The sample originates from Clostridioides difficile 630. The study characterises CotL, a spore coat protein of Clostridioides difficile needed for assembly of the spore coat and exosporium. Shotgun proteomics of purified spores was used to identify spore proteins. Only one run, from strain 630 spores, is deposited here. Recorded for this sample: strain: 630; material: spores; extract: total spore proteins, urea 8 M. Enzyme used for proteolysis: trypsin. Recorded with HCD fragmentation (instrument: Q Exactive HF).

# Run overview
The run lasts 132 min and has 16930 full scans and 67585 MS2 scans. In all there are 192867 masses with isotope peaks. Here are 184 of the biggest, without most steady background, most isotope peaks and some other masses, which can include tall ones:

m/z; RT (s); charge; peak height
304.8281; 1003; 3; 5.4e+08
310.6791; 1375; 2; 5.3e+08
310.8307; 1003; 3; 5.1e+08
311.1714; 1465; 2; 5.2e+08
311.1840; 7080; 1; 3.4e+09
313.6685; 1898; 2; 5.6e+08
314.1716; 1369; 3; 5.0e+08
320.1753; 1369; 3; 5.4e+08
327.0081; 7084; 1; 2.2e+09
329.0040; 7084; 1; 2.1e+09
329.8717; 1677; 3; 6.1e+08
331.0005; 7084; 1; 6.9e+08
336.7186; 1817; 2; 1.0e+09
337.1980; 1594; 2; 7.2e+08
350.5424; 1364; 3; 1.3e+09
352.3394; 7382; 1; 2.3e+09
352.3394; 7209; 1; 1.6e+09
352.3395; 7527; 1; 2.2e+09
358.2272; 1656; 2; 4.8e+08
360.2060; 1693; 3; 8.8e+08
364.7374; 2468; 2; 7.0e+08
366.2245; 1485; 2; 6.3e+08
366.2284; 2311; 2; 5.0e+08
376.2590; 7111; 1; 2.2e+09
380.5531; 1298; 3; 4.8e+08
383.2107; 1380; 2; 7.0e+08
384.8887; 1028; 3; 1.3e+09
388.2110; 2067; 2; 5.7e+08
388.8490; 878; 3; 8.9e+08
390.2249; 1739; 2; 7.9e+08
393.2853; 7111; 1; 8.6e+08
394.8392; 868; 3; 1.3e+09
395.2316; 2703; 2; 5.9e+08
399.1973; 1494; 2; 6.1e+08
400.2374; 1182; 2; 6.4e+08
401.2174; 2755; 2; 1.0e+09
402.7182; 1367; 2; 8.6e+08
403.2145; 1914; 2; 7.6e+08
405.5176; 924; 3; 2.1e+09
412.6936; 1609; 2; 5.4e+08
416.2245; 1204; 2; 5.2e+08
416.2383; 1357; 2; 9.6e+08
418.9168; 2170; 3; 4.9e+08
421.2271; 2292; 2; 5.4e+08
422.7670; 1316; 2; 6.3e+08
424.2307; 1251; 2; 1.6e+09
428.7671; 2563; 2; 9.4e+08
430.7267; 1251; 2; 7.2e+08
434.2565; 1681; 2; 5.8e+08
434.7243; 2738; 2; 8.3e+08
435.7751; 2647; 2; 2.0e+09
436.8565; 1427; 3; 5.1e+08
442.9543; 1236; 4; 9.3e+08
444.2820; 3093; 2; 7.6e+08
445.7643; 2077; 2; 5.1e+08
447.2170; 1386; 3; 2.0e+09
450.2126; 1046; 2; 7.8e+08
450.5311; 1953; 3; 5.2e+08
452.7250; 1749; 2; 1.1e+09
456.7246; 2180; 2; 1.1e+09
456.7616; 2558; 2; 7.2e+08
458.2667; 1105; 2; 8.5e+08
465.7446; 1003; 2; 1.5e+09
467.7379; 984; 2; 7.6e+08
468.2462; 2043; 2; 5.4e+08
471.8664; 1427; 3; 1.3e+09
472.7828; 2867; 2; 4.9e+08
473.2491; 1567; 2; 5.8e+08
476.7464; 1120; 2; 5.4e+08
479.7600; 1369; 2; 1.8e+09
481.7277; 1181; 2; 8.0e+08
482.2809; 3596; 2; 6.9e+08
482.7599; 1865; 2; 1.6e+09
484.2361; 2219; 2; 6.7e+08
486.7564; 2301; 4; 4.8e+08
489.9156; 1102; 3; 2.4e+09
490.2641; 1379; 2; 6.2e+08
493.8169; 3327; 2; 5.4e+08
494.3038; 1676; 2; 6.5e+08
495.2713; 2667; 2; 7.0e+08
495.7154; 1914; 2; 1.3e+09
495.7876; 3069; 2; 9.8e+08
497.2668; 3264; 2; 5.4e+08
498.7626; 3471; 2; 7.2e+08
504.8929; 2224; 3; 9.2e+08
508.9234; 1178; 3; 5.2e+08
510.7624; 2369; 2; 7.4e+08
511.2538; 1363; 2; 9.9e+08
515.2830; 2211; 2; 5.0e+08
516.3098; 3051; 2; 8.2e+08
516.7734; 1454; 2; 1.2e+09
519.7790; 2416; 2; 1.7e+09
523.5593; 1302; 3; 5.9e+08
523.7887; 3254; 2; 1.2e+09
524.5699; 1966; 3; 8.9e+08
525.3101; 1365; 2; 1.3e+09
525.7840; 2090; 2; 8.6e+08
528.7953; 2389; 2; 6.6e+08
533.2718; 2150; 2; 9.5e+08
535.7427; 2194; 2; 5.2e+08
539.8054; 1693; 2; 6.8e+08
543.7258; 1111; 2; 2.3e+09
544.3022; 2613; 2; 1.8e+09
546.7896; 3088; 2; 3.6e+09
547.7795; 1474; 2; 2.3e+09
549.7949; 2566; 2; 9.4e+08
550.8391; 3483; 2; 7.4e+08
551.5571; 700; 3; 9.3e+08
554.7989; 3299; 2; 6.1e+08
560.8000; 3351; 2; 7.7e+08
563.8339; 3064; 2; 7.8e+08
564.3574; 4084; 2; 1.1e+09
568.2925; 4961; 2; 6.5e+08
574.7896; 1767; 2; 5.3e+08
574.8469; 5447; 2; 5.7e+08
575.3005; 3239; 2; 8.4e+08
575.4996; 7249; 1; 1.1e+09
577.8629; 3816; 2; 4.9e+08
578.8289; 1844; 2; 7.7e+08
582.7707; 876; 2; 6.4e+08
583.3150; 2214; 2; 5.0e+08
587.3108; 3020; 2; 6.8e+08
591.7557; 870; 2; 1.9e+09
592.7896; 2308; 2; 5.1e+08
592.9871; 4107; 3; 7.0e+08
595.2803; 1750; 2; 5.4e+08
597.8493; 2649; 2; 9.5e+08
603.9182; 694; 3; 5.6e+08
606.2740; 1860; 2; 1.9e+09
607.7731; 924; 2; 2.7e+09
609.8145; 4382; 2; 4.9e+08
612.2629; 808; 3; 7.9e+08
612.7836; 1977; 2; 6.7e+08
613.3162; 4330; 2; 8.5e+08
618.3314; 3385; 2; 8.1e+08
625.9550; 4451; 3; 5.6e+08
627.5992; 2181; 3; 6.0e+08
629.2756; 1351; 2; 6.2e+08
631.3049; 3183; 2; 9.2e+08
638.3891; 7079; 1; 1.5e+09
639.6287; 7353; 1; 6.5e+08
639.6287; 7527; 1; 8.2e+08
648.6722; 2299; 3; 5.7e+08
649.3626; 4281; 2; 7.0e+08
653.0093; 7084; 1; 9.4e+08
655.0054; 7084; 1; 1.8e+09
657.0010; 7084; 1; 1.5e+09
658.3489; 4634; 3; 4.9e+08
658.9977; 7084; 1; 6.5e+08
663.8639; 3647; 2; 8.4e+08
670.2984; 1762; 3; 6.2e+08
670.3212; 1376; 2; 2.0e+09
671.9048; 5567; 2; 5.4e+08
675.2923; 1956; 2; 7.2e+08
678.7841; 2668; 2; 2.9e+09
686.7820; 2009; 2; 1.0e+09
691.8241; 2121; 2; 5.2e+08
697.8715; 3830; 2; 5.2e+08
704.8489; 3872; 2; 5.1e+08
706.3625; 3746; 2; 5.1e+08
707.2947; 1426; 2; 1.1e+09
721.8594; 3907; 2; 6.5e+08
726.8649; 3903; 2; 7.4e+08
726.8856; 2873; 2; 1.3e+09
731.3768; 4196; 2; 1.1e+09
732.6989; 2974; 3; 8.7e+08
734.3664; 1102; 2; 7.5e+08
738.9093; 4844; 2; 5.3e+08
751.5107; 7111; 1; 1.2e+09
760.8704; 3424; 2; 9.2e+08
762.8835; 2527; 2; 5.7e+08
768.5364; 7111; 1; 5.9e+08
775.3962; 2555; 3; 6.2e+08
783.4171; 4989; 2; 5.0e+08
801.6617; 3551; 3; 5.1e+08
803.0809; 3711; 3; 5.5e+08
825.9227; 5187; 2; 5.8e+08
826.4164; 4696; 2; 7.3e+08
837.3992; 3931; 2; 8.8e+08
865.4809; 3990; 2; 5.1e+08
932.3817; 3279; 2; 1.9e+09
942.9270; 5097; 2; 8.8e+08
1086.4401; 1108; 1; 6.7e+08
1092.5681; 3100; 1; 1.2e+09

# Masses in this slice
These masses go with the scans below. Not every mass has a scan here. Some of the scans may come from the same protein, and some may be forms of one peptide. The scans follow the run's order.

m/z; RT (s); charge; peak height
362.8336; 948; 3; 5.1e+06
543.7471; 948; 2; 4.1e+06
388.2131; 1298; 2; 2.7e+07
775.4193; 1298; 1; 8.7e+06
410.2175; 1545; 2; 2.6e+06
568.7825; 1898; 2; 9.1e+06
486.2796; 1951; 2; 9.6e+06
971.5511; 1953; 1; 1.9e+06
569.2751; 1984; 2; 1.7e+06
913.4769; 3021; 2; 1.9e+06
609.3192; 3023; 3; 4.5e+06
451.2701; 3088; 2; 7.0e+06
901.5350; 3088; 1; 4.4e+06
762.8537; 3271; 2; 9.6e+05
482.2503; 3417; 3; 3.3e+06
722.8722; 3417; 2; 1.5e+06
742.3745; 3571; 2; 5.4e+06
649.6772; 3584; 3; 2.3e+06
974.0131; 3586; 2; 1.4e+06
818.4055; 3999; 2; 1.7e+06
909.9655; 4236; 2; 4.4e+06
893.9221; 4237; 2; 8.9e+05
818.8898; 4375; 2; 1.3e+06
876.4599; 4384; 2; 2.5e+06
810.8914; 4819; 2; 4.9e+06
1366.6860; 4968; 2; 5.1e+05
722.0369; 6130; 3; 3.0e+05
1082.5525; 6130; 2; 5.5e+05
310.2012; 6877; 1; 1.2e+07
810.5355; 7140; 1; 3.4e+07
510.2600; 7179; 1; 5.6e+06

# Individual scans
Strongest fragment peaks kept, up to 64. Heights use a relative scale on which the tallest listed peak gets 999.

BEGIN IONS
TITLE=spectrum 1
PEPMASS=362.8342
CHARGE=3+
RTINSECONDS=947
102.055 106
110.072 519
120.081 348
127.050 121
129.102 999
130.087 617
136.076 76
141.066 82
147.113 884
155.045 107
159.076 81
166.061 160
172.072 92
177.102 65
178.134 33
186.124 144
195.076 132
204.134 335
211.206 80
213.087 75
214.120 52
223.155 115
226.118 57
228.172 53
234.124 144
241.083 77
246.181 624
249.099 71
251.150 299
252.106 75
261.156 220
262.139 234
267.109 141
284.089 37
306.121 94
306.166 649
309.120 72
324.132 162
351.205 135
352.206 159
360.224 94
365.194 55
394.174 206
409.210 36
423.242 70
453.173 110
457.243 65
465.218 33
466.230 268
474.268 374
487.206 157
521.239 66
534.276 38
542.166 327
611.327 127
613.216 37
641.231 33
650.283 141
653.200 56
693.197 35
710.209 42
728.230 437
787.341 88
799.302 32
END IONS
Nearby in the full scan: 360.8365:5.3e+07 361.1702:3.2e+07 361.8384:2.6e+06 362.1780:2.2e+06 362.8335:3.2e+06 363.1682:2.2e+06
Labelled peaks: 147.113 (y1 +K) | 246.181 (y2 +V) | 521.239 (y4 +C[+57.0215]D) | 650.283 (y5 +E) | 787.341 (y6 +H) | 394.174 (y6²⁺) | 487.206 (y8²⁺ +GE) | 129.102 (y1-H2O) | 130.087 (y1-NH3) | 228.172 (y2-H2O) | 306.121 (int(GEH-H2O)) | 324.132 (int(GEH)) | 453.173 (int(GEHE)) | 542.166 (int(HEC[+57.0215]D)) | 102.055 (imm E) | 110.072 (imm H)
Rank 1: LGEHEC[+57.0215]DVK
Confidence: 99%
Could also be: none in contention

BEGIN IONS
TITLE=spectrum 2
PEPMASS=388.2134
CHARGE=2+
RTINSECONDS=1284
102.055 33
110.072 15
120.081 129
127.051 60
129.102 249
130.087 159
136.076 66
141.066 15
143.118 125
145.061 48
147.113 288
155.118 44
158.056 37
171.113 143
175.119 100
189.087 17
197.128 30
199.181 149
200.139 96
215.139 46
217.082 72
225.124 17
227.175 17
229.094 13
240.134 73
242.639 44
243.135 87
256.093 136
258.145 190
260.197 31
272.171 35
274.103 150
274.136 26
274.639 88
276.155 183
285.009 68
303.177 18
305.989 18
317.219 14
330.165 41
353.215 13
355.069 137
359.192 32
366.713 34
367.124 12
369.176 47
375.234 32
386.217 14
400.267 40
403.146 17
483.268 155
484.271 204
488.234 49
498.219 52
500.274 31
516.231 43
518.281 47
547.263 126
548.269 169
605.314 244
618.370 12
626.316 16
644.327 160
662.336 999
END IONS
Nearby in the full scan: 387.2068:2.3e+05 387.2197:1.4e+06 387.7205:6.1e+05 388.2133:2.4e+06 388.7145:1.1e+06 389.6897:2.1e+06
Labelled peaks: 147.113 (y1 +K) | 276.155 (y2 +E) | 518.281 (y4 +EL) | 605.314 (y5 +S) | 662.336 (y6 +G) | 171.113 (b2 +LG) | 258.145 (b3 +S) | 500.274 (b5 +EL) | 129.102 (y1-H2O) | 130.087 (y1-NH3) | 644.327 (y6-H2O) | 240.134 (b3-H2O) | 369.176 (b4-H2O) | 143.118 (a2) | 127.051 (int(GS-H2O)) | 145.061 (int(GS)) | 189.087 (int(SE-CO)) | 215.139 (int(EL-CO)) | 217.082 (int(SE)) | 225.124 (int(EL-H2O)) | 243.135 (int(EL)) | 256.093 (int(GSE-H2O)) | 274.103 (int(GSE)) | 330.165 (int(SEL)) | 102.055 (imm E)
Rank 1: LGSELEK
Confidence: 95%
Could also be: none in contention

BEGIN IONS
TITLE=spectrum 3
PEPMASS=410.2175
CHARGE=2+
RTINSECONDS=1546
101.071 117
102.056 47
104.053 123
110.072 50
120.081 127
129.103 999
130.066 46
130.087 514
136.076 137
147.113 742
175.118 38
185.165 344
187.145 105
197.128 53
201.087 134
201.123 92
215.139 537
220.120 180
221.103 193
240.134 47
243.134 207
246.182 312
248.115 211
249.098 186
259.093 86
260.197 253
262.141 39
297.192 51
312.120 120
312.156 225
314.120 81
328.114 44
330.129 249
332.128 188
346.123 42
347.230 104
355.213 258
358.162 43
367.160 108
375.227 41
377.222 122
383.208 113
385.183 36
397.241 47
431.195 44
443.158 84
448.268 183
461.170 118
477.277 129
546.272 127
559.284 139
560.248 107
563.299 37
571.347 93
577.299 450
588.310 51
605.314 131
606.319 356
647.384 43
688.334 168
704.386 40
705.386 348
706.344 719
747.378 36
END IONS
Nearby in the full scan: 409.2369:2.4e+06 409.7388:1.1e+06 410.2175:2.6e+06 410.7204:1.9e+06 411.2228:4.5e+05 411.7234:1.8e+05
Labelled peaks: 147.113 (y1 +K) | 246.182 (y2 +V) | 377.222 (y3 +M) | 577.299 (y5 +EA) | 706.344 (y6 +E) | 243.134 (b2 +IE) | 129.103 (y1-H2O) | 130.087 (y1-NH3) | 688.334 (y6-H2O) | 215.139 (a2) | 312.120 (int(EEA-H2O)) | 330.129 (int(EEA)) | 332.128 (int(EAM)) | 431.195 (int(EAMV)) | 461.170 (int(EEAM)) | 102.056 (imm E) | 104.053 (imm M)
Rank 1: IEEAMVK
Confidence: 95%
Could also be: none in contention

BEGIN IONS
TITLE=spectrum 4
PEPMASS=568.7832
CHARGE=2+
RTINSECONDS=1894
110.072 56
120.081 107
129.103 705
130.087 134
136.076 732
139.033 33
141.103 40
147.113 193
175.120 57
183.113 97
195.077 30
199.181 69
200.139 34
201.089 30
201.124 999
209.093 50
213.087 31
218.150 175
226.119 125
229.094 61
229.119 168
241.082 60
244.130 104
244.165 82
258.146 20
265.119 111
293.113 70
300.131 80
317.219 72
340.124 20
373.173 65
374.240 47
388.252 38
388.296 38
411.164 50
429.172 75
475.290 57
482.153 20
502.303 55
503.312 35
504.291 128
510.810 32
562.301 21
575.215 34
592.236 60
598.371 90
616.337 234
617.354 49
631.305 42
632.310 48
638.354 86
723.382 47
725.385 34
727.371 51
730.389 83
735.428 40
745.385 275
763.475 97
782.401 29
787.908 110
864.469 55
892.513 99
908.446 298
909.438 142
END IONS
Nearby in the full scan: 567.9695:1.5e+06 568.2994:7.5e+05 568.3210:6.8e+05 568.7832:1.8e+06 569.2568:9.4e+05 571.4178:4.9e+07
Labelled peaks: 147.113 (y1 +K) | 218.150 (y2 +A) | 317.219 (y3 +V) | 388.252 (y4 +A) | 502.303 (y5 +N) | 616.337 (y6 +N) | 745.385 (y7 +E) | 908.446 (y8 +Y) | 229.119 (b2 +DL) | 129.103 (y1-H2O) | 130.087 (y1-NH3) | 200.139 (y2-H2O) | 727.371 (y7-H2O) | 201.124 (a2) | 229.094 (int(NN)) | 265.119 (int(YE-CO)) | 293.113 (int(YE)) | 300.131 (int(NNA)) | 429.172 (int(ENNA)) | 136.076 (imm Y)
Rank 1: DLYENNAVAK
Confidence: 99%
Could also be: none in contention

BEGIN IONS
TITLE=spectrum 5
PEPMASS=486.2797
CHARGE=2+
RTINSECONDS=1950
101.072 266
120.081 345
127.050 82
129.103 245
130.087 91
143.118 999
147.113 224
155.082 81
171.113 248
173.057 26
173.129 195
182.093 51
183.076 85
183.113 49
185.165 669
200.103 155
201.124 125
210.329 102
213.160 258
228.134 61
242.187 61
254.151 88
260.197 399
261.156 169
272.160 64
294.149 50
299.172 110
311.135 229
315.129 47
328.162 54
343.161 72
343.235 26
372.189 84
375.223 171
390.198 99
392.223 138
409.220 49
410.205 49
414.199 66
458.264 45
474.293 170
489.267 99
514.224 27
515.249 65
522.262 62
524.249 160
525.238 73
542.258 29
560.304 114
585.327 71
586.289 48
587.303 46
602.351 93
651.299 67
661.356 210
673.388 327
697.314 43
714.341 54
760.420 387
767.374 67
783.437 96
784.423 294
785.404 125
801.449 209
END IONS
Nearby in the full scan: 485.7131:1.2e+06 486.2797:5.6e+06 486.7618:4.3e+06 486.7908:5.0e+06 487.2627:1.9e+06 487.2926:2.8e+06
Labelled peaks: 147.113 (y1 +K) | 260.197 (y2 +L) | 375.223 (y3 +D) | 474.293 (y4 +V) | 602.351 (y5 +Q) | 673.388 (y6 +A) | 801.449 (y7 +Q) | 171.113 (b2 +AV) | 299.172 (b3 +Q) | 129.103 (y1-H2O) | 130.087 (y1-NH3) | 242.187 (y2-H2O) | 585.327 (y5-NH3) | 783.437 (y7-H2O) | 784.423 (y7-NH3) | 392.223 (y7-H2O²⁺) | 143.118 (a2) | 328.162 (int(QAQ)) | 343.161 (int(QVD)) | 414.199 (int(AQVD)) | 101.072 (imm Q)
Rank 1: AVQAQVDLK
Confidence: 99%
Could also be: none in contention

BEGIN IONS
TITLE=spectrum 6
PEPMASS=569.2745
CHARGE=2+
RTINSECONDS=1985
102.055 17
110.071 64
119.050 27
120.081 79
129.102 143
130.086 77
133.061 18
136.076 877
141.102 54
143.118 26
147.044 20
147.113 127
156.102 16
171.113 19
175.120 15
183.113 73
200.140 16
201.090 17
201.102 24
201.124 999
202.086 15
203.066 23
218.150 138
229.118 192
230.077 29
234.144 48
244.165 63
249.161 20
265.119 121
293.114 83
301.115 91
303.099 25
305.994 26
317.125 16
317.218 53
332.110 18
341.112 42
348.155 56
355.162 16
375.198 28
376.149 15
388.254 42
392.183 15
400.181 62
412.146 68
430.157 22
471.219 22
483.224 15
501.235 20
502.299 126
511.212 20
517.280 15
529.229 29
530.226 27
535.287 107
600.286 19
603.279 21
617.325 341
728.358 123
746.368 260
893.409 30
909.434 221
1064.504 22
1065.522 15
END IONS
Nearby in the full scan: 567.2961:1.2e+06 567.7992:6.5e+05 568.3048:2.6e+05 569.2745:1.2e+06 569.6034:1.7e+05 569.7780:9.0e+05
Against scan 4, this peptide measures about 0.98 Da heavier. The peaks in common include scan 4's b2, y1, y2, y3, y4 and y5. Shifted by that mass: scan 4's y6 to 617.325, y7 to 746.368, y8 to 909.434.
Labelled peaks: 147.113 (y1 +K) | 218.150 (y2 +A) | 317.218 (y3 +V) | 388.254 (y4 +A) | 502.299 (y5 +N) | 617.325 (y6 +N[+0.9840]) | 746.368 (y7 +E) | 909.434 (y8 +Y) | 229.118 (b2 +DL) | 392.183 (b3 +Y) | 129.102 (y1-H2O) | 130.086 (y1-NH3) | 200.140 (y2-H2O) | 728.358 (y7-H2O) | 201.124 (a2) | 143.118 (int(AV-CO)) | 171.113 (int(AV)) | 230.077 (int(N[+0.9840]N)) | 265.119 (int(YE-CO)) | 293.114 (int(YE)) | 301.115 (int(N[+0.9840]NA)) | 400.181 (int(N[+0.9840]NAV)) | 430.157 (int(EN[+0.9840]NA)) | 102.055 (imm E) | 136.076 (imm Y)
Rank 1: DLYEN[+0.9840]NAVAK
Confidence: 95%
Could also be: none in contention

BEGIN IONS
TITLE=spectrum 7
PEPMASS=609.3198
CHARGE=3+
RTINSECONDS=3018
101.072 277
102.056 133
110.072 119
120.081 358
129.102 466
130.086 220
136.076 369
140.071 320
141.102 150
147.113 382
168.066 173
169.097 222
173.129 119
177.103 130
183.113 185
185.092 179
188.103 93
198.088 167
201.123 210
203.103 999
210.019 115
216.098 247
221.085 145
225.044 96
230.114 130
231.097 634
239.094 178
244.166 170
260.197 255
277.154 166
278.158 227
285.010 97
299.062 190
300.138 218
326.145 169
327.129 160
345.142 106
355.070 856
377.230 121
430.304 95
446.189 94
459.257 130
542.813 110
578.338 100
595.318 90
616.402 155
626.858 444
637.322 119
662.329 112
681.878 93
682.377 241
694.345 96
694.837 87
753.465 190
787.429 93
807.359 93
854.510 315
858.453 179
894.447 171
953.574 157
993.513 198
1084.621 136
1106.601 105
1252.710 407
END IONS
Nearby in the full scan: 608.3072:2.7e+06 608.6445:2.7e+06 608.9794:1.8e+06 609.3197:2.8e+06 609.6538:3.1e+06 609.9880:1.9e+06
Labelled peaks: 147.113 (y1 +K) | 260.197 (y2 +L) | 430.304 (y4 +AV) | 616.402 (y6 +SV) | 753.465 (y7 +H) | 377.230 (y7²⁺) | 854.510 (y8 +T) | 953.574 (y9 +V) | 1084.621 (y10 +M) | 542.813 (y10²⁺) | 578.338 (y11²⁺ +A) | 1252.710 (y12 +P) | 626.858 (y12²⁺) | 231.097 (b2 +TE) | 345.142 (b3 +N) | 446.189 (b4 +T) | 129.102 (y1-H2O) | 130.086 (y1-NH3) | 681.878 (y13-H2O²⁺) | 682.377 (y13-NH3²⁺) | 327.129 (b3-H2O) | 203.103 (a2) | 141.102 (int(PA-CO)) | 169.097 (int(PA)) | 173.129 (int(VT-CO)) | 183.113 (int(VT-H2O)) | 188.103 (int(NT-CO)) | 198.088 (int(NT-H2O)) | 201.123 (int(VT)) | 216.098 (int(NT)) | 230.114 (int(TQ)) | 300.138 (int(PAM)) | 326.145 (int(THS)) | 101.072 (imm Q) | 102.056 (imm E) | 110.072 (imm H)
Rank 1: TENTQPAMVTHSVAVLK
Confidence: 99%
Could also be: none in contention

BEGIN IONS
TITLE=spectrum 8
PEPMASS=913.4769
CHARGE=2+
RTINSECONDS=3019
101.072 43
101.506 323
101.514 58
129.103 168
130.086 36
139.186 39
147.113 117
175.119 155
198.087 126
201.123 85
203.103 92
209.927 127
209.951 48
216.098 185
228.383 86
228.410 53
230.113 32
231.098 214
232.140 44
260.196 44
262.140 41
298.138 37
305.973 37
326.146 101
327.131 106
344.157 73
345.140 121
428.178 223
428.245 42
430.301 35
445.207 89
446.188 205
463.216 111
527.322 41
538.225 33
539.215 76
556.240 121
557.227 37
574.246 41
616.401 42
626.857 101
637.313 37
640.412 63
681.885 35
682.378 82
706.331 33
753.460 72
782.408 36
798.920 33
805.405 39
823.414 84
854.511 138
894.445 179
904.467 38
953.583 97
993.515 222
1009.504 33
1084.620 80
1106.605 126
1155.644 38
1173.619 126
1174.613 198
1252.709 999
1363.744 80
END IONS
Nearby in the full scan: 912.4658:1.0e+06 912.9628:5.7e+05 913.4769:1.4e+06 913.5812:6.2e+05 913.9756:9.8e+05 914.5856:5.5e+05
The same neutral mass as scan 7, in a different charge state and at about the same time. Recurring here: that scan's y4, y6, y7, y8, y9, y10, y12 and y12²⁺.
Labelled peaks: 147.113 (y1 +K) | 260.196 (y2 +L) | 430.301 (y4 +AV) | 616.401 (y6 +SV) | 753.460 (y7 +H) | 854.511 (y8 +T) | 953.583 (y9 +V) | 1084.620 (y10 +M) | 1155.644 (y11 +A) | 1252.709 (y12 +P) | 626.857 (y12²⁺) | 231.098 (b2 +TE) | 345.140 (b3 +N) | 446.188 (b4 +T) | 574.246 (b5 +Q) | 129.103 (y1-H2O) | 130.086 (y1-NH3) | 1363.744 (y13-NH3) | 681.885 (y13-H2O²⁺) | 682.378 (y13-NH3²⁺) | 327.131 (b3-H2O) | 428.178 (b4-H2O) | 556.240 (b5-H2O) | 203.103 (a2) | 904.467 (precursor-H2O²⁺) | 198.087 (int(NT-H2O)) | 201.123 (int(VT)) | 216.098 (int(NT)) | 230.113 (int(TQ)) | 326.146 (int(THS)) | 344.157 (int(NTQ)) | 637.313 (int(PAMVTH)) | 101.072 (imm Q)
Rank 1: TENTQPAMVTHSVAVLK
Confidence: 99%
Could also be: none in contention

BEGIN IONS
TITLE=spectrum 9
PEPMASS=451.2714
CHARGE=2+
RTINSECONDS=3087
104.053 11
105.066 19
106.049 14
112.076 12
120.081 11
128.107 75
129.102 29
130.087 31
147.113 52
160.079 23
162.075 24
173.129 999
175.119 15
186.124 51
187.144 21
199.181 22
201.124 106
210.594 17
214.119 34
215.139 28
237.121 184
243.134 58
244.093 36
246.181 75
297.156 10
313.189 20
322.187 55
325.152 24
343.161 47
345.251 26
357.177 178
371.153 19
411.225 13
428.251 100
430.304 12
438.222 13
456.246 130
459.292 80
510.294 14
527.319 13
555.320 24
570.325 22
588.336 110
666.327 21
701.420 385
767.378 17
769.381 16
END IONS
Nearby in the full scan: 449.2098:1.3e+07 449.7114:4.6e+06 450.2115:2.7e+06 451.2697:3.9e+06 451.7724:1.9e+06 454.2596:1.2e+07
Labelled peaks: 147.113 (y1 +K) | 246.181 (y2 +V) | 345.251 (y3 +V) | 459.292 (y4 +N) | 588.336 (y5 +E) | 701.420 (y6 +L) | 201.124 (b2 +SI) | 129.102 (y1-H2O) | 130.087 (y1-NH3) | 570.325 (y5-H2O) | 173.129 (a2) | 186.124 (int(NV-CO)) | 214.119 (int(NV)) | 215.139 (int(LE-CO)) | 243.134 (int(LE)) | 244.093 (int(EN)) | 313.189 (int(NVV)) | 325.152 (int(ENV-H2O)) | 343.161 (int(ENV)) | 357.177 (int(LEN)) | 456.246 (int(LENV))
Rank 1: SILENVVK
Confidence: 98%
Could also be: none in contention

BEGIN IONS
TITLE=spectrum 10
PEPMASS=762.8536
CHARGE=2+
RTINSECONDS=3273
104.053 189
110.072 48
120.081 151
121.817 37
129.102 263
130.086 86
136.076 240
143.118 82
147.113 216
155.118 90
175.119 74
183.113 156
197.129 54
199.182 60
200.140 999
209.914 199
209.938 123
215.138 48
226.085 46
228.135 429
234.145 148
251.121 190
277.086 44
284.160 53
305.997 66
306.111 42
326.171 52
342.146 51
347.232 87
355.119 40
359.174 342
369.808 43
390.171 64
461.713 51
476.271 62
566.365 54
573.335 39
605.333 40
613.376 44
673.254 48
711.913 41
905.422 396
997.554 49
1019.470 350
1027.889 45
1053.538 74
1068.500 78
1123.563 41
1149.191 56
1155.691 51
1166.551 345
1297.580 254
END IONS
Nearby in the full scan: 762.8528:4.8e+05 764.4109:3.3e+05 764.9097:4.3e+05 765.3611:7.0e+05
Labelled peaks: 147.113 (y1 +K) | 234.145 (y2 +S) | 347.232 (y3 +L) | 476.271 (y4 +E) | 905.422 (y8) | 1019.470 (y9 +N) | 1166.551 (y10 +F) | 1297.580 (y11 +M) | 228.135 (b2 +NL) | 359.174 (b3 +M) | 129.102 (y1-H2O) | 130.086 (y1-NH3) | 342.146 (b3-NH3) | 200.140 (a2) | 104.053 (imm M) | 120.081 (imm F)
Rank 1: NLMFNGNEEELSK
Confidence: 99%
Could also be: none in contention

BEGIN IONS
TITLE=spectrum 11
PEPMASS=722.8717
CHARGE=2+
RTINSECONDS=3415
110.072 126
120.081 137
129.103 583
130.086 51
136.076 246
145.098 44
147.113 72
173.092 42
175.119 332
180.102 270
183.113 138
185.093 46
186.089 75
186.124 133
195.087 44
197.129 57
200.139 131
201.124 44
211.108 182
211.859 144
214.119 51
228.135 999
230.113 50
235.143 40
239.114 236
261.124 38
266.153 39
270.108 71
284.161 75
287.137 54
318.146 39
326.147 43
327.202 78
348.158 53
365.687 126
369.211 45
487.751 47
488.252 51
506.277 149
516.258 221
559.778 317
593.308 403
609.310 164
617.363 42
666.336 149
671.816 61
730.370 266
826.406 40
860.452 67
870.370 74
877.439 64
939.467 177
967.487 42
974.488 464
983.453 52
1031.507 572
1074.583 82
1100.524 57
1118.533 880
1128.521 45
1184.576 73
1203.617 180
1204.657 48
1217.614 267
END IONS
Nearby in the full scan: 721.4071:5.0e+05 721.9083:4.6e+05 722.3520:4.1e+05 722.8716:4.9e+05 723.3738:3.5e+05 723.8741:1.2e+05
Labelled peaks: 175.119 (y1 +R) | 506.277 (y4 +SML) | 593.308 (y5 +S) | 730.370 (y6 +H) | 365.687 (y6²⁺) | 877.439 (y7 +F) | 974.488 (y8 +P) | 487.751 (y8²⁺) | 1031.507 (y9 +G) | 516.258 (y9²⁺) | 1118.533 (y10 +S) | 559.778 (y10²⁺) | 1217.614 (y11 +V) | 609.310 (y11²⁺) | 666.336 (y12²⁺ +N) | 228.135 (b2 +LN) | 327.202 (b3 +V) | 939.467 (b9) | 1100.524 (y10-H2O) | 211.108 (b2-NH3) | 200.139 (a2) | 186.124 (int(NV-CO)) | 214.119 (int(NV)) | 110.072 (imm H) | 120.081 (imm F) | 488.252 (y8²⁺ 13C)
Rank 1: LNVSGPFHSSMLR
Confidence: 99%
Could also be: none in contention

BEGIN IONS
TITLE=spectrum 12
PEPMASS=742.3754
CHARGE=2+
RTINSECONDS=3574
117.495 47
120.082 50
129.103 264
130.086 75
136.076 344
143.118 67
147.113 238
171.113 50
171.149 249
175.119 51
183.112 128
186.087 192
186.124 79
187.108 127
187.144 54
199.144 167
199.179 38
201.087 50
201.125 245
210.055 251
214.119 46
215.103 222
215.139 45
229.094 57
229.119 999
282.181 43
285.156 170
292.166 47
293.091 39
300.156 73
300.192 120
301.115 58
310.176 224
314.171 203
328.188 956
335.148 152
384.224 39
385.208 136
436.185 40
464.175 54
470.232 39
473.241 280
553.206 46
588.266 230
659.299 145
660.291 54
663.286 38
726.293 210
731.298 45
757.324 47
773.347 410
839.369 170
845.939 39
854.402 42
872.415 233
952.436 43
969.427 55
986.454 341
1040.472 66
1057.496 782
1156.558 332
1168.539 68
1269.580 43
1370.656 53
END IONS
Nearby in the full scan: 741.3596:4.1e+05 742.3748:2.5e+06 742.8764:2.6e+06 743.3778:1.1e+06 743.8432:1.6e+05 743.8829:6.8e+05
Labelled peaks: 147.113 (y1 +K) | 310.176 (y2 +Y) | 473.241 (y3 +Y) | 588.266 (y4 +D) | 659.299 (y5 +A) | 773.347 (y6 +N) | 872.415 (y7 +V) | 986.454 (y8 +N) | 1057.496 (y9 +A) | 1156.558 (y10 +V) | 1370.656 (y12 +DV) | 229.119 (b2 +ID) | 328.188 (b3 +V) | 129.103 (y1-H2O) | 130.086 (y1-NH3) | 292.166 (y2-H2O) | 854.402 (y7-H2O) | 969.427 (y8-NH3) | 1040.472 (y9-NH3) | 201.125 (a2) | 300.192 (a3) | 143.118 (int(VA-CO)) | 171.113 (int(VA)) | 171.149 (int(VV-CO)) | 186.087 (int(AN)) | 186.124 (int(NV-CO)) | 187.108 (int(DV-CO)) | 199.144 (int(VV)) | 214.119 (int(NV)) | 215.103 (int(DV)) | 285.156 (int(VAN)) | 301.115 (int(NAD)) | 314.171 (int(DVV)) | 384.224 (int(VVAN)) | 385.208 (int(DVVA)) | 464.175 (int(NADY)) | 136.076 (imm Y)
Rank 1: IDVVANVNADYYK
Confidence: 99%
Could also be: none in contention

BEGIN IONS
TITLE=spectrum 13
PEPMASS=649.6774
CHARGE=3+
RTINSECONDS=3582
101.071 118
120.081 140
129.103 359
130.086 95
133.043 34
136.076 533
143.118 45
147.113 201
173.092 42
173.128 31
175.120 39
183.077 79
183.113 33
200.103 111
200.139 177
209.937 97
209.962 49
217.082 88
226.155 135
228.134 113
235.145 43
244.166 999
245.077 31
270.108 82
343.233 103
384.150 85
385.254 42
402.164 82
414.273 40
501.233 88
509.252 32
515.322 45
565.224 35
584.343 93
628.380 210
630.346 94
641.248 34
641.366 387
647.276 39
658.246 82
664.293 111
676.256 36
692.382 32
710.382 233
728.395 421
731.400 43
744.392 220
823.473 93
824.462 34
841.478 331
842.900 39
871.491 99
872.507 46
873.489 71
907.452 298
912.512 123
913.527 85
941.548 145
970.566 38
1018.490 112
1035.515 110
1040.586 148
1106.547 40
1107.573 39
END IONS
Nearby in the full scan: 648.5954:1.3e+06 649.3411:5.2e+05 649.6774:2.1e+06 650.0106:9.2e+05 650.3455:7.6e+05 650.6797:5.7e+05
Labelled peaks: 147.113 (y1 +K) | 244.166 (y2 +P) | 343.233 (y3 +V) | 414.273 (y4 +A) | 515.322 (y5 +T) | 630.346 (y6 +D) | 744.392 (y7 +N) | 907.452 (y8 +Y) | 1035.515 (y9 +Q) | 1106.547 (y10 +A) | 584.343 (b5) | 641.366 (b6 +G) | 728.395 (b7 +S) | 841.478 (b8 +I) | 912.512 (b9 +A) | 1040.586 (b10 +Q) | 129.103 (y1-H2O) | 130.086 (y1-NH3) | 1018.490 (y9-NH3) | 509.252 (y9-H2O²⁺) | 226.155 (b4-H2O²⁺) | 710.382 (b7-H2O) | 823.473 (b8-H2O) | 824.462 (b8-NH3) | 173.092 (int(TA)) | 200.103 (int(AQ)) | 200.139 (int(NL-CO)) | 217.082 (int(DT)) | 228.134 (int(NL)) | 402.164 (int(NDTA)) | 101.071 (imm Q) | 136.076 (imm Y)
Rank 1: KNLLDGSIAQYNDTAVPK
Confidence: 50%
Could also be: KNLLDGSLAQYNDTAVPK [50%]

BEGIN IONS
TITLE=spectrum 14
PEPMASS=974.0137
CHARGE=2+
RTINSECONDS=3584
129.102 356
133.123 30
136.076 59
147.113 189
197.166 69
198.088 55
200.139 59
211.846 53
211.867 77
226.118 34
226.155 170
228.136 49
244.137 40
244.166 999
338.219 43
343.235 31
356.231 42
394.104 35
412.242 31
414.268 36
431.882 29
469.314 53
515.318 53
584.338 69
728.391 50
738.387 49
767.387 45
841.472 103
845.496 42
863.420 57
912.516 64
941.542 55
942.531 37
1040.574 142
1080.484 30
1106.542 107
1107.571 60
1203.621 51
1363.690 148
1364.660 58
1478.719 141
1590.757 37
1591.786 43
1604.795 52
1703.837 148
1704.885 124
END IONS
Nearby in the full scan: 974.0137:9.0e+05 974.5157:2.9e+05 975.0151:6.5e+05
Labelled peaks: 147.113 (y1 +K) | 244.166 (y2 +P) | 343.235 (y3 +V) | 414.268 (y4 +A) | 515.318 (y5 +T) | 1106.542 (y10) | 1363.690 (y13 +GSI) | 1478.719 (y14 +D) | 1591.786 (y15 +L) | 1704.885 (y16 +L) | 356.231 (b3 +KNL) | 469.314 (b4 +L) | 584.338 (b5 +D) | 728.391 (b7 +GS) | 841.472 (b8 +I) | 912.516 (b9 +A) | 1040.574 (b10 +Q) | 1203.621 (b11 +Y) | 767.387 (b14²⁺ +NDT) | 1604.795 (b15 +A) | 1703.837 (b16 +V) | 129.102 (y1-H2O) | 226.155 (y2-H2O) | 226.118 (b2-NH3) | 338.219 (b3-H2O) | 200.139 (int(NL-CO)) | 228.136 (int(NL)) | 136.076 (imm Y)
Rank 1: KNLLDGSIAQYNDTAVPK
Confidence: 50%
Could also be: KNLLDGSLAQYNDTAVPK [50%]

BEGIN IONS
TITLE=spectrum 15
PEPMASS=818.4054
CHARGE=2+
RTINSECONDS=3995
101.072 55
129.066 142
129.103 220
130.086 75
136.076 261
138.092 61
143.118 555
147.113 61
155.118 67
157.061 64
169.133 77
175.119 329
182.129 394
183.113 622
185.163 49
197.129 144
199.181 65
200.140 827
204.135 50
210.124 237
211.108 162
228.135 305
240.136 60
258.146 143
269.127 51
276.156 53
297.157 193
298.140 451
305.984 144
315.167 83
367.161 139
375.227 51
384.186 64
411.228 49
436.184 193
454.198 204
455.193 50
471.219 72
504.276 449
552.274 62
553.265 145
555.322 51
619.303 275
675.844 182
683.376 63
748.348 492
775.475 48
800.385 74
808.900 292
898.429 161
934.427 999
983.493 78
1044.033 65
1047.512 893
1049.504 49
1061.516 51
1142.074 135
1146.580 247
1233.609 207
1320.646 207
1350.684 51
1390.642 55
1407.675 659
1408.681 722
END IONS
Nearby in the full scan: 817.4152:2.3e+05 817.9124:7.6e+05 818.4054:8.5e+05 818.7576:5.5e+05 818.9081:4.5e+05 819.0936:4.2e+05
Labelled peaks: 175.119 (y1 +R) | 504.276 (y4 +SIE) | 619.303 (y5 +D) | 748.348 (y6 +E) | 934.427 (y7 +W) | 1047.512 (y8 +L) | 1146.580 (y9 +V) | 1233.609 (y10 +S) | 1320.646 (y11 +S) | 1407.675 (y12 +S) | 228.135 (b2 +QV) | 315.167 (b3 +S) | 1390.642 (y12-NH3) | 210.124 (b2-H2O) | 211.108 (b2-NH3) | 297.157 (b3-H2O) | 298.140 (b3-NH3) | 384.186 (b4-H2O) | 471.219 (b5-H2O) | 683.376 (b7-H2O) | 101.072 (a1) | 200.140 (a2) | 808.900 (precursor-H2O²⁺) | 1408.681 (y12 13C)
Rank 1: QVSSSVLWEDSIER with an M+1 precursor
Confidence: 99%
Could also be: none in contention

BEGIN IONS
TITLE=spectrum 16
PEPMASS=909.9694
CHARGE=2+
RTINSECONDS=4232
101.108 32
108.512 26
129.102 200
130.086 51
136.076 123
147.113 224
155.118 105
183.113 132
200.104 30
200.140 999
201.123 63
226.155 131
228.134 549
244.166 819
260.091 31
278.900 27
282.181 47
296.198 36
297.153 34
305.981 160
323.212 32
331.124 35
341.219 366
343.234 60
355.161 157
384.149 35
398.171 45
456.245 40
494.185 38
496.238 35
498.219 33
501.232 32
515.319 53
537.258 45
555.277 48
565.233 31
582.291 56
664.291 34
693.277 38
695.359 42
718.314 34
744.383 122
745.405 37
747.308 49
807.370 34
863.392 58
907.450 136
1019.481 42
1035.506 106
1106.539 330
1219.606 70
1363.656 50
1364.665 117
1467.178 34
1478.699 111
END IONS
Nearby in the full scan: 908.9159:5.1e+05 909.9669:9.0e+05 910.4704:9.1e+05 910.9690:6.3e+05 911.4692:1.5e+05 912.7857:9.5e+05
Labelled peaks: 147.113 (y1 +K) | 244.166 (y2 +P) | 343.234 (y3 +V) | 515.319 (y5 +TA) | 744.383 (y7 +ND) | 907.450 (y8 +Y) | 1035.506 (y9 +Q) | 1106.539 (y10 +A) | 1478.699 (y14) | 228.134 (b2 +NL) | 341.219 (b3 +L) | 456.245 (b4 +D) | 129.102 (y1-H2O) | 130.086 (y1-NH3) | 226.155 (y2-H2O) | 323.212 (b3-H2O) | 496.238 (b5-NH3) | 582.291 (b6-H2O) | 200.140 (a2) | 183.113 (int(SI-H2O)) | 200.104 (int(AQ)) | 201.123 (int(SI)) | 331.124 (int(NDT)) | 494.185 (int(YNDT)) | 101.108 (imm K) | 136.076 (imm Y)
Rank 1: NLLDGSIAQYNDTAVPK
Confidence: 50%
Could also be: NLLDGSLAQYNDTAVPK [50%]

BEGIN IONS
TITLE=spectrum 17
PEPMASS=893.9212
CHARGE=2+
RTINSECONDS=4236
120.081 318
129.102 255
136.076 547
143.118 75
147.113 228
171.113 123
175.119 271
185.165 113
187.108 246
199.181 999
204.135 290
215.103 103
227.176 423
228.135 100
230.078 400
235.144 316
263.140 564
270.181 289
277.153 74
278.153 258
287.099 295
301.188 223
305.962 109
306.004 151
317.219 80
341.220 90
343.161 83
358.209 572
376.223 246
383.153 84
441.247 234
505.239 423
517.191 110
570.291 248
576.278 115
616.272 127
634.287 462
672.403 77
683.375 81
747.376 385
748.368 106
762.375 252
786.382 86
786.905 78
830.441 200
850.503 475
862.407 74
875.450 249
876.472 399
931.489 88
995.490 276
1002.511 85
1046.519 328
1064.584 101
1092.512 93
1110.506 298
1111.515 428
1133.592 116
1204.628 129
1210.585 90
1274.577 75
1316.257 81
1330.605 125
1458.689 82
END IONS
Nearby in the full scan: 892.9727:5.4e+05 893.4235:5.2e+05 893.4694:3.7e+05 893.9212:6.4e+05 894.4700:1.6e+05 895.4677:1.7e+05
Labelled peaks: 147.113 (y1 +K) | 204.135 (y2 +G) | 301.188 (y3 +P) | 358.209 (y4 +G) | 505.239 (y5 +M[+15.9949]) | 634.287 (y6 +E) | 747.376 (y7 +I) | 995.490 (y9 +TF) | 1110.506 (y10 +D) | 1330.605 (y12 +GY) | 227.176 (b2 +LL) | 341.220 (b3 +N) | 129.102 (y1-H2O) | 187.108 (y2-NH3) | 441.247 (y5-CH4SO) | 570.291 (y6-CH4SO) | 616.272 (y6-H2O) | 683.375 (y7-CH4SO) | 830.441 (y8-CH4SO) | 931.489 (y9-CH4SO) | 1046.519 (y10-CH4SO) | 1092.512 (y10-H2O) | 199.181 (a2) | 228.135 (int(LN)) | 230.078 (int(ND)) | 287.099 (int(NDG)) | 343.161 (int(LND)) | 120.081 (imm F) | 136.076 (imm Y) | 1111.515 (y10 13C)
Rank 1: LLNDGYDTFIEM[+15.9949]GPGK with an M+1 precursor
Confidence: 99%
Could also be: none in contention

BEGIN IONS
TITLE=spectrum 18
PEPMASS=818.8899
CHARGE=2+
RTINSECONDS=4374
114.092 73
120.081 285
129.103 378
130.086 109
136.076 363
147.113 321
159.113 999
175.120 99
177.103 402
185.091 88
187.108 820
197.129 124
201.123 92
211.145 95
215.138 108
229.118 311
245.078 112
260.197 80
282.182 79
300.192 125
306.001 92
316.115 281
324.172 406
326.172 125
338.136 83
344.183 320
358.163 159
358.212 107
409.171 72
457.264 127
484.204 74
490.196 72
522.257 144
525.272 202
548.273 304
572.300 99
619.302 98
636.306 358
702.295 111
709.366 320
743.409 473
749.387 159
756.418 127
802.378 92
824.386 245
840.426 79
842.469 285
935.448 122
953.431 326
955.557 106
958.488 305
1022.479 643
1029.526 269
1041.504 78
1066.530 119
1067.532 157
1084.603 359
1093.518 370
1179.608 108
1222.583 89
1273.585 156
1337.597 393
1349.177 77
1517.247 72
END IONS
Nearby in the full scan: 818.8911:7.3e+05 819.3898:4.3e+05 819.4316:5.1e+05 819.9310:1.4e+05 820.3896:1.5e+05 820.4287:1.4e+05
Labelled peaks: 147.113 (y1 +K) | 260.197 (y2 +L) | 522.257 (y4 +M[+15.9949]D) | 636.306 (y5 +N) | 749.387 (y6 +L) | 935.448 (y8 +DA) | 1022.479 (y9 +S) | 1093.518 (y10 +A) | 1222.583 (y11 +E) | 1337.597 (y12 +D) | 187.108 (b2 +SV) | 300.192 (b3 +I) | 129.103 (y1-H2O) | 130.086 (y1-NH3) | 958.488 (y9-CH4SO) | 1029.526 (y10-CH4SO) | 1273.585 (y12-CH4SO) | 282.182 (b3-H2O) | 159.113 (a2) | 316.115 (int(DEA)) | 358.163 (int(IDE)) | 490.196 (int(LNM[+15.9949]D))
Rank 1: SVIDEASDALNM[+15.9949]DLK
Confidence: 99%
Could also be: none in contention

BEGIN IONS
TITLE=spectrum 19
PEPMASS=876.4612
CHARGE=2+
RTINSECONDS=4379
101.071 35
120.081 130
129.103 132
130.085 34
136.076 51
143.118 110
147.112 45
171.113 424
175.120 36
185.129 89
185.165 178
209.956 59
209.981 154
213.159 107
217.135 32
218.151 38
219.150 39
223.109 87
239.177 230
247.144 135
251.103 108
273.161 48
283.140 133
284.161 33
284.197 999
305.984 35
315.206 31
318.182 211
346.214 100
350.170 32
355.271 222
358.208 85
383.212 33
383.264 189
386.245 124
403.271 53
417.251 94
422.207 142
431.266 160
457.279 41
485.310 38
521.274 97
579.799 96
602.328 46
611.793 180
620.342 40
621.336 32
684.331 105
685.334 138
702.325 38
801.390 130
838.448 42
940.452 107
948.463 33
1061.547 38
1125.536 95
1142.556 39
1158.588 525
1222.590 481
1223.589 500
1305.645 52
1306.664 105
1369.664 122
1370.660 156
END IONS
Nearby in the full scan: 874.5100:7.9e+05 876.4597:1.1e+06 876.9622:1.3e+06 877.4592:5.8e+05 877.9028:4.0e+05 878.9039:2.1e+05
Labelled peaks: 147.112 (y1 +K) | 218.151 (y2 +A) | 422.207 (y4 +GM[+15.9949]) | 521.274 (y5 +V) | 684.331 (y6 +Y) | 940.452 (y9 +GAQ) | 1125.536 (y11 +GQ) | 1222.590 (y12 +P) | 611.793 (y12²⁺) | 1369.664 (y13 +F) | 685.334 (y13²⁺) | 171.113 (b2 +VA) | 284.197 (b3 +L) | 383.264 (b4 +V) | 129.103 (y1-H2O) | 130.085 (y1-NH3) | 358.208 (y4-CH4SO) | 457.279 (y5-CH4SO) | 620.342 (y6-CH4SO) | 1158.588 (y12-CH4SO) | 579.799 (y12-CH4SO²⁺) | 143.118 (a2) | 355.271 (a4) | 185.129 (int(AL)) | 185.165 (int(LV-CO)) | 213.159 (int(LV)) | 219.150 (int(VF-CO)) | 247.144 (int(VF)) | 283.140 (int(PGQ)) | 431.266 (int(ALVF)) | 101.071 (imm Q) | 120.081 (imm F) | 136.076 (imm Y) | 1223.589 (y12 13C) | 1370.660 (y13 13C)
Rank 1: VALVFPGQGAQYVGM[+15.9949]AK
Confidence: 99%
Could also be: none in contention

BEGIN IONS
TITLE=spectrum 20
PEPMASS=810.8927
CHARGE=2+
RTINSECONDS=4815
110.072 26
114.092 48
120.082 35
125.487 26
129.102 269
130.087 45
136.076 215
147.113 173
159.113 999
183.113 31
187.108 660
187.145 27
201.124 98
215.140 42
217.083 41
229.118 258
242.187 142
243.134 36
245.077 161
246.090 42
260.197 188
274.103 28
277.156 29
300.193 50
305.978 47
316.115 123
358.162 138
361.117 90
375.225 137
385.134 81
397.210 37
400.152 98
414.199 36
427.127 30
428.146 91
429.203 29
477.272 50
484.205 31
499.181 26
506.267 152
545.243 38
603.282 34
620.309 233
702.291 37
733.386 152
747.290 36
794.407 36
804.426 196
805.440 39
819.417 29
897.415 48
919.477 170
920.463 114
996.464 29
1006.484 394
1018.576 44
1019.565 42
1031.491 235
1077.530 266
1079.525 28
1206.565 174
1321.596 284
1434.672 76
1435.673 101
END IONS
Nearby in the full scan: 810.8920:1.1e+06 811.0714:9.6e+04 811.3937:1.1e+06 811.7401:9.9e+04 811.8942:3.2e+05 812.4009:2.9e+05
Relative to scan 18, the neutral mass is about 15.99 Da lighter. Shared peaks include scan 18's b2, b3, y1 and y2. Moved by the same mass: that scan's y4 to 506.267, y5 to 620.309, y6 to 733.386, y9 to 1006.484, y10 to 1077.530.
Labelled peaks: 147.113 (y1 +K) | 260.197 (y2 +L) | 375.225 (y3 +D) | 506.267 (y4 +M) | 620.309 (y5 +N) | 733.386 (y6 +L) | 804.426 (y7 +A) | 1006.484 (y9 +SD) | 1077.530 (y10 +A) | 1206.565 (y11 +E) | 1321.596 (y12 +D) | 1434.672 (y13 +I) | 187.108 (b2 +SV) | 300.193 (b3 +I) | 129.102 (y1-H2O) | 130.087 (y1-NH3) | 242.187 (y2-H2O) | 603.282 (y5-NH3) | 397.210 (b4-H2O) | 159.113 (a2) | 201.124 (int(ID-CO)) | 217.083 (int(DE-CO)) | 229.118 (int(ID)) | 245.077 (int(DE)) | 246.090 (int(NM)) | 274.103 (int(ASD)) | 316.115 (int(DEA)) | 358.162 (int(IDE)) | 361.117 (int(NMD)) | 414.199 (int(DALN)) | 1435.673 (y13 13C)
Rank 1: SVIDEASDALNMDLK
Confidence: 99%
Could also be: none in contention

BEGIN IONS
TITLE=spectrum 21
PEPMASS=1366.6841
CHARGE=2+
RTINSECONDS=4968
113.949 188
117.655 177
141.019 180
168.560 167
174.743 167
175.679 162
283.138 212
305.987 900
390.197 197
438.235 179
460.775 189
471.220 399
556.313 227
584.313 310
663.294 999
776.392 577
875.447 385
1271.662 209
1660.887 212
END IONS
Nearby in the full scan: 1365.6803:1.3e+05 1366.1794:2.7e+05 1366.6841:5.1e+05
Labelled peaks: 390.197 (y3 +NEK) | 663.294 (y6 +SGE) | 875.447 (y8 +VI) | 471.220 (b5) | 283.138 (int(PGQ))
Rank 1: DIQGGIVEVANYNSPGQIVISGENEK with an M+2 precursor
Confidence: 55%
Could also be: none in contention

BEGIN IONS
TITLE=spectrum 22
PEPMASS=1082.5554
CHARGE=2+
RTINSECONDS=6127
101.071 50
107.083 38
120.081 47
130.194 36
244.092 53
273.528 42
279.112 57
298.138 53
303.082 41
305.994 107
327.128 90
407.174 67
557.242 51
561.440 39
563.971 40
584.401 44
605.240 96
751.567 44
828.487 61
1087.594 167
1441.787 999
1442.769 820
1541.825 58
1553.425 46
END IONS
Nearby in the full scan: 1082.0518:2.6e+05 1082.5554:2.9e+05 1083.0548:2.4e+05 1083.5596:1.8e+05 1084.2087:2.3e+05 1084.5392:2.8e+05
Labelled peaks: 828.487 (y8) | 1087.594 (y11 +GAM) | 1441.787 (y15) | 279.112 (b2 +FM) | 407.174 (b3 +Q) | 605.240 (b5-H2O) | 244.092 (int(QD)) | 101.071 (imm Q) | 120.081 (imm F)
Rank 1: FMQDTVPTGVGAMAAILGLDR with an M+1 precursor
Confidence: 90%
Could also be: none in contention

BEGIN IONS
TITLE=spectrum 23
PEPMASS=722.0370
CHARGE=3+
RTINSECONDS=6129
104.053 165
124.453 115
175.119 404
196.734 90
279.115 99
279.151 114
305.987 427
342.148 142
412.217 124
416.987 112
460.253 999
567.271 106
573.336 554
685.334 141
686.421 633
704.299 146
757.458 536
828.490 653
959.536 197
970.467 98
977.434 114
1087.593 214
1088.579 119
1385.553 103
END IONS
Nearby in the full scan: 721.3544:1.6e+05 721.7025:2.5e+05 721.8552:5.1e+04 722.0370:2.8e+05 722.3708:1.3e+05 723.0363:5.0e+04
Labelled peaks: 175.119 (y1 +R) | 460.253 (y4 +GLD) | 573.336 (y5 +L) | 686.421 (y6 +I) | 757.458 (y7 +A) | 828.490 (y8 +A) | 959.536 (y9 +M) | 1087.593 (y11 +GA) | 279.115 (b2 +FM) | 977.434 (b9) | 412.217 (int(PTGVG)) | 104.053 (imm M)
Rank 1: FMQDTVPTGVGAMAAILGLDR with an M+1 precursor
Confidence: 99%
Could also be: none in contention

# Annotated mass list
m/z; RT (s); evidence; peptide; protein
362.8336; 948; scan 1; LGEHEC[+57.0215]DVK; Cupin type-2 domain-containing protein (Q187J3)
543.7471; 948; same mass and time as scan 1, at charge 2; LGEHEC[+57.0215]DVK; Cupin type-2 domain-containing protein (Q187J3)
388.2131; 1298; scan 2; LGSELEK; fabD
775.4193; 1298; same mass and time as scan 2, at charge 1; LGSELEK; fabD
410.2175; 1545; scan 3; IEEAMVK; fabD
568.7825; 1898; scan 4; DLYENNAVAK; fabD
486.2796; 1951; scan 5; AVQAQVDLK; fabD
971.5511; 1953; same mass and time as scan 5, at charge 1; AVQAQVDLK; fabD
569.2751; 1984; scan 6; DLYEN[+0.9840]NAVAK; fabD
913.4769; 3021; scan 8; TENTQPAMVTHSVAVLK; fabD
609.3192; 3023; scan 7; TENTQPAMVTHSVAVLK; fabD
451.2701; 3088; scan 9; SILENVVK; fabD
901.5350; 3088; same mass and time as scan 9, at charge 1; SILENVVK; fabD
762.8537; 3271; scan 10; NLMFNGNEEELSK; fabD
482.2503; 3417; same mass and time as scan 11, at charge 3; LNVSGPFHSSMLR; fabD
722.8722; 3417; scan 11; LNVSGPFHSSMLR; fabD
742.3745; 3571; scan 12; IDVVANVNADYYK; fabD
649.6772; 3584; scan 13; KNLLDGSIAQYNDTAVPK (I or L uncertain); Cupin type-2 domain-containing protein (Q187J3)
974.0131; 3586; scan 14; KNLLDGSIAQYNDTAVPK (I or L uncertain); Cupin type-2 domain-containing protein (Q187J3)
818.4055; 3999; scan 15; QVSSSVLWEDSIER with an M+1 precursor; fabD
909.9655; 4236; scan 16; NLLDGSIAQYNDTAVPK (I or L uncertain); Cupin type-2 domain-containing protein (Q187J3)
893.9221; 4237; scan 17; LLNDGYDTFIEM[+15.9949]GPGK with an M+1 precursor; fabD
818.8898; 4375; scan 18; SVIDEASDALNM[+15.9949]DLK; fabD
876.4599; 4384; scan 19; VALVFPGQGAQYVGM[+15.9949]AK; fabD
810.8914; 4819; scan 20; SVIDEASDALNMDLK; fabD
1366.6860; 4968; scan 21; DIQGGIVEVANYNSPGQIVISGENEK with an M+2 precursor (uncertain); fabD, if the peptide is right
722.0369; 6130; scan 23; FMQDTVPTGVGAMAAILGLDR with an M+1 precursor; fabD
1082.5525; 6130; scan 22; FMQDTVPTGVGAMAAILGLDR with an M+1 precursor; fabD
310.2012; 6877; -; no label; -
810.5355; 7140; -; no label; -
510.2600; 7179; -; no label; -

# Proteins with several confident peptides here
- Scans 1, 13, 14 and 16: 3 peptides of Cupin type-2 domain-containing protein (CD630_18800, Q187J3). These scans cover residues 6-23 and 68-76 of its 115 residues.
- Scans 2, 3, 4, 5, 6, 7, 8, 9, 10, 11, 12, 15, 17, 18, 19, 20, 22 and 23: 14 peptides of Malonyl CoA-acyl carrier protein transacylase (fabD, Q18B46). These scans cover residues 4-84, 120-148, 175-181, 193-205, 211-217, 225-237 and 247-276 of its 316 residues. Scan 21 may belong here too.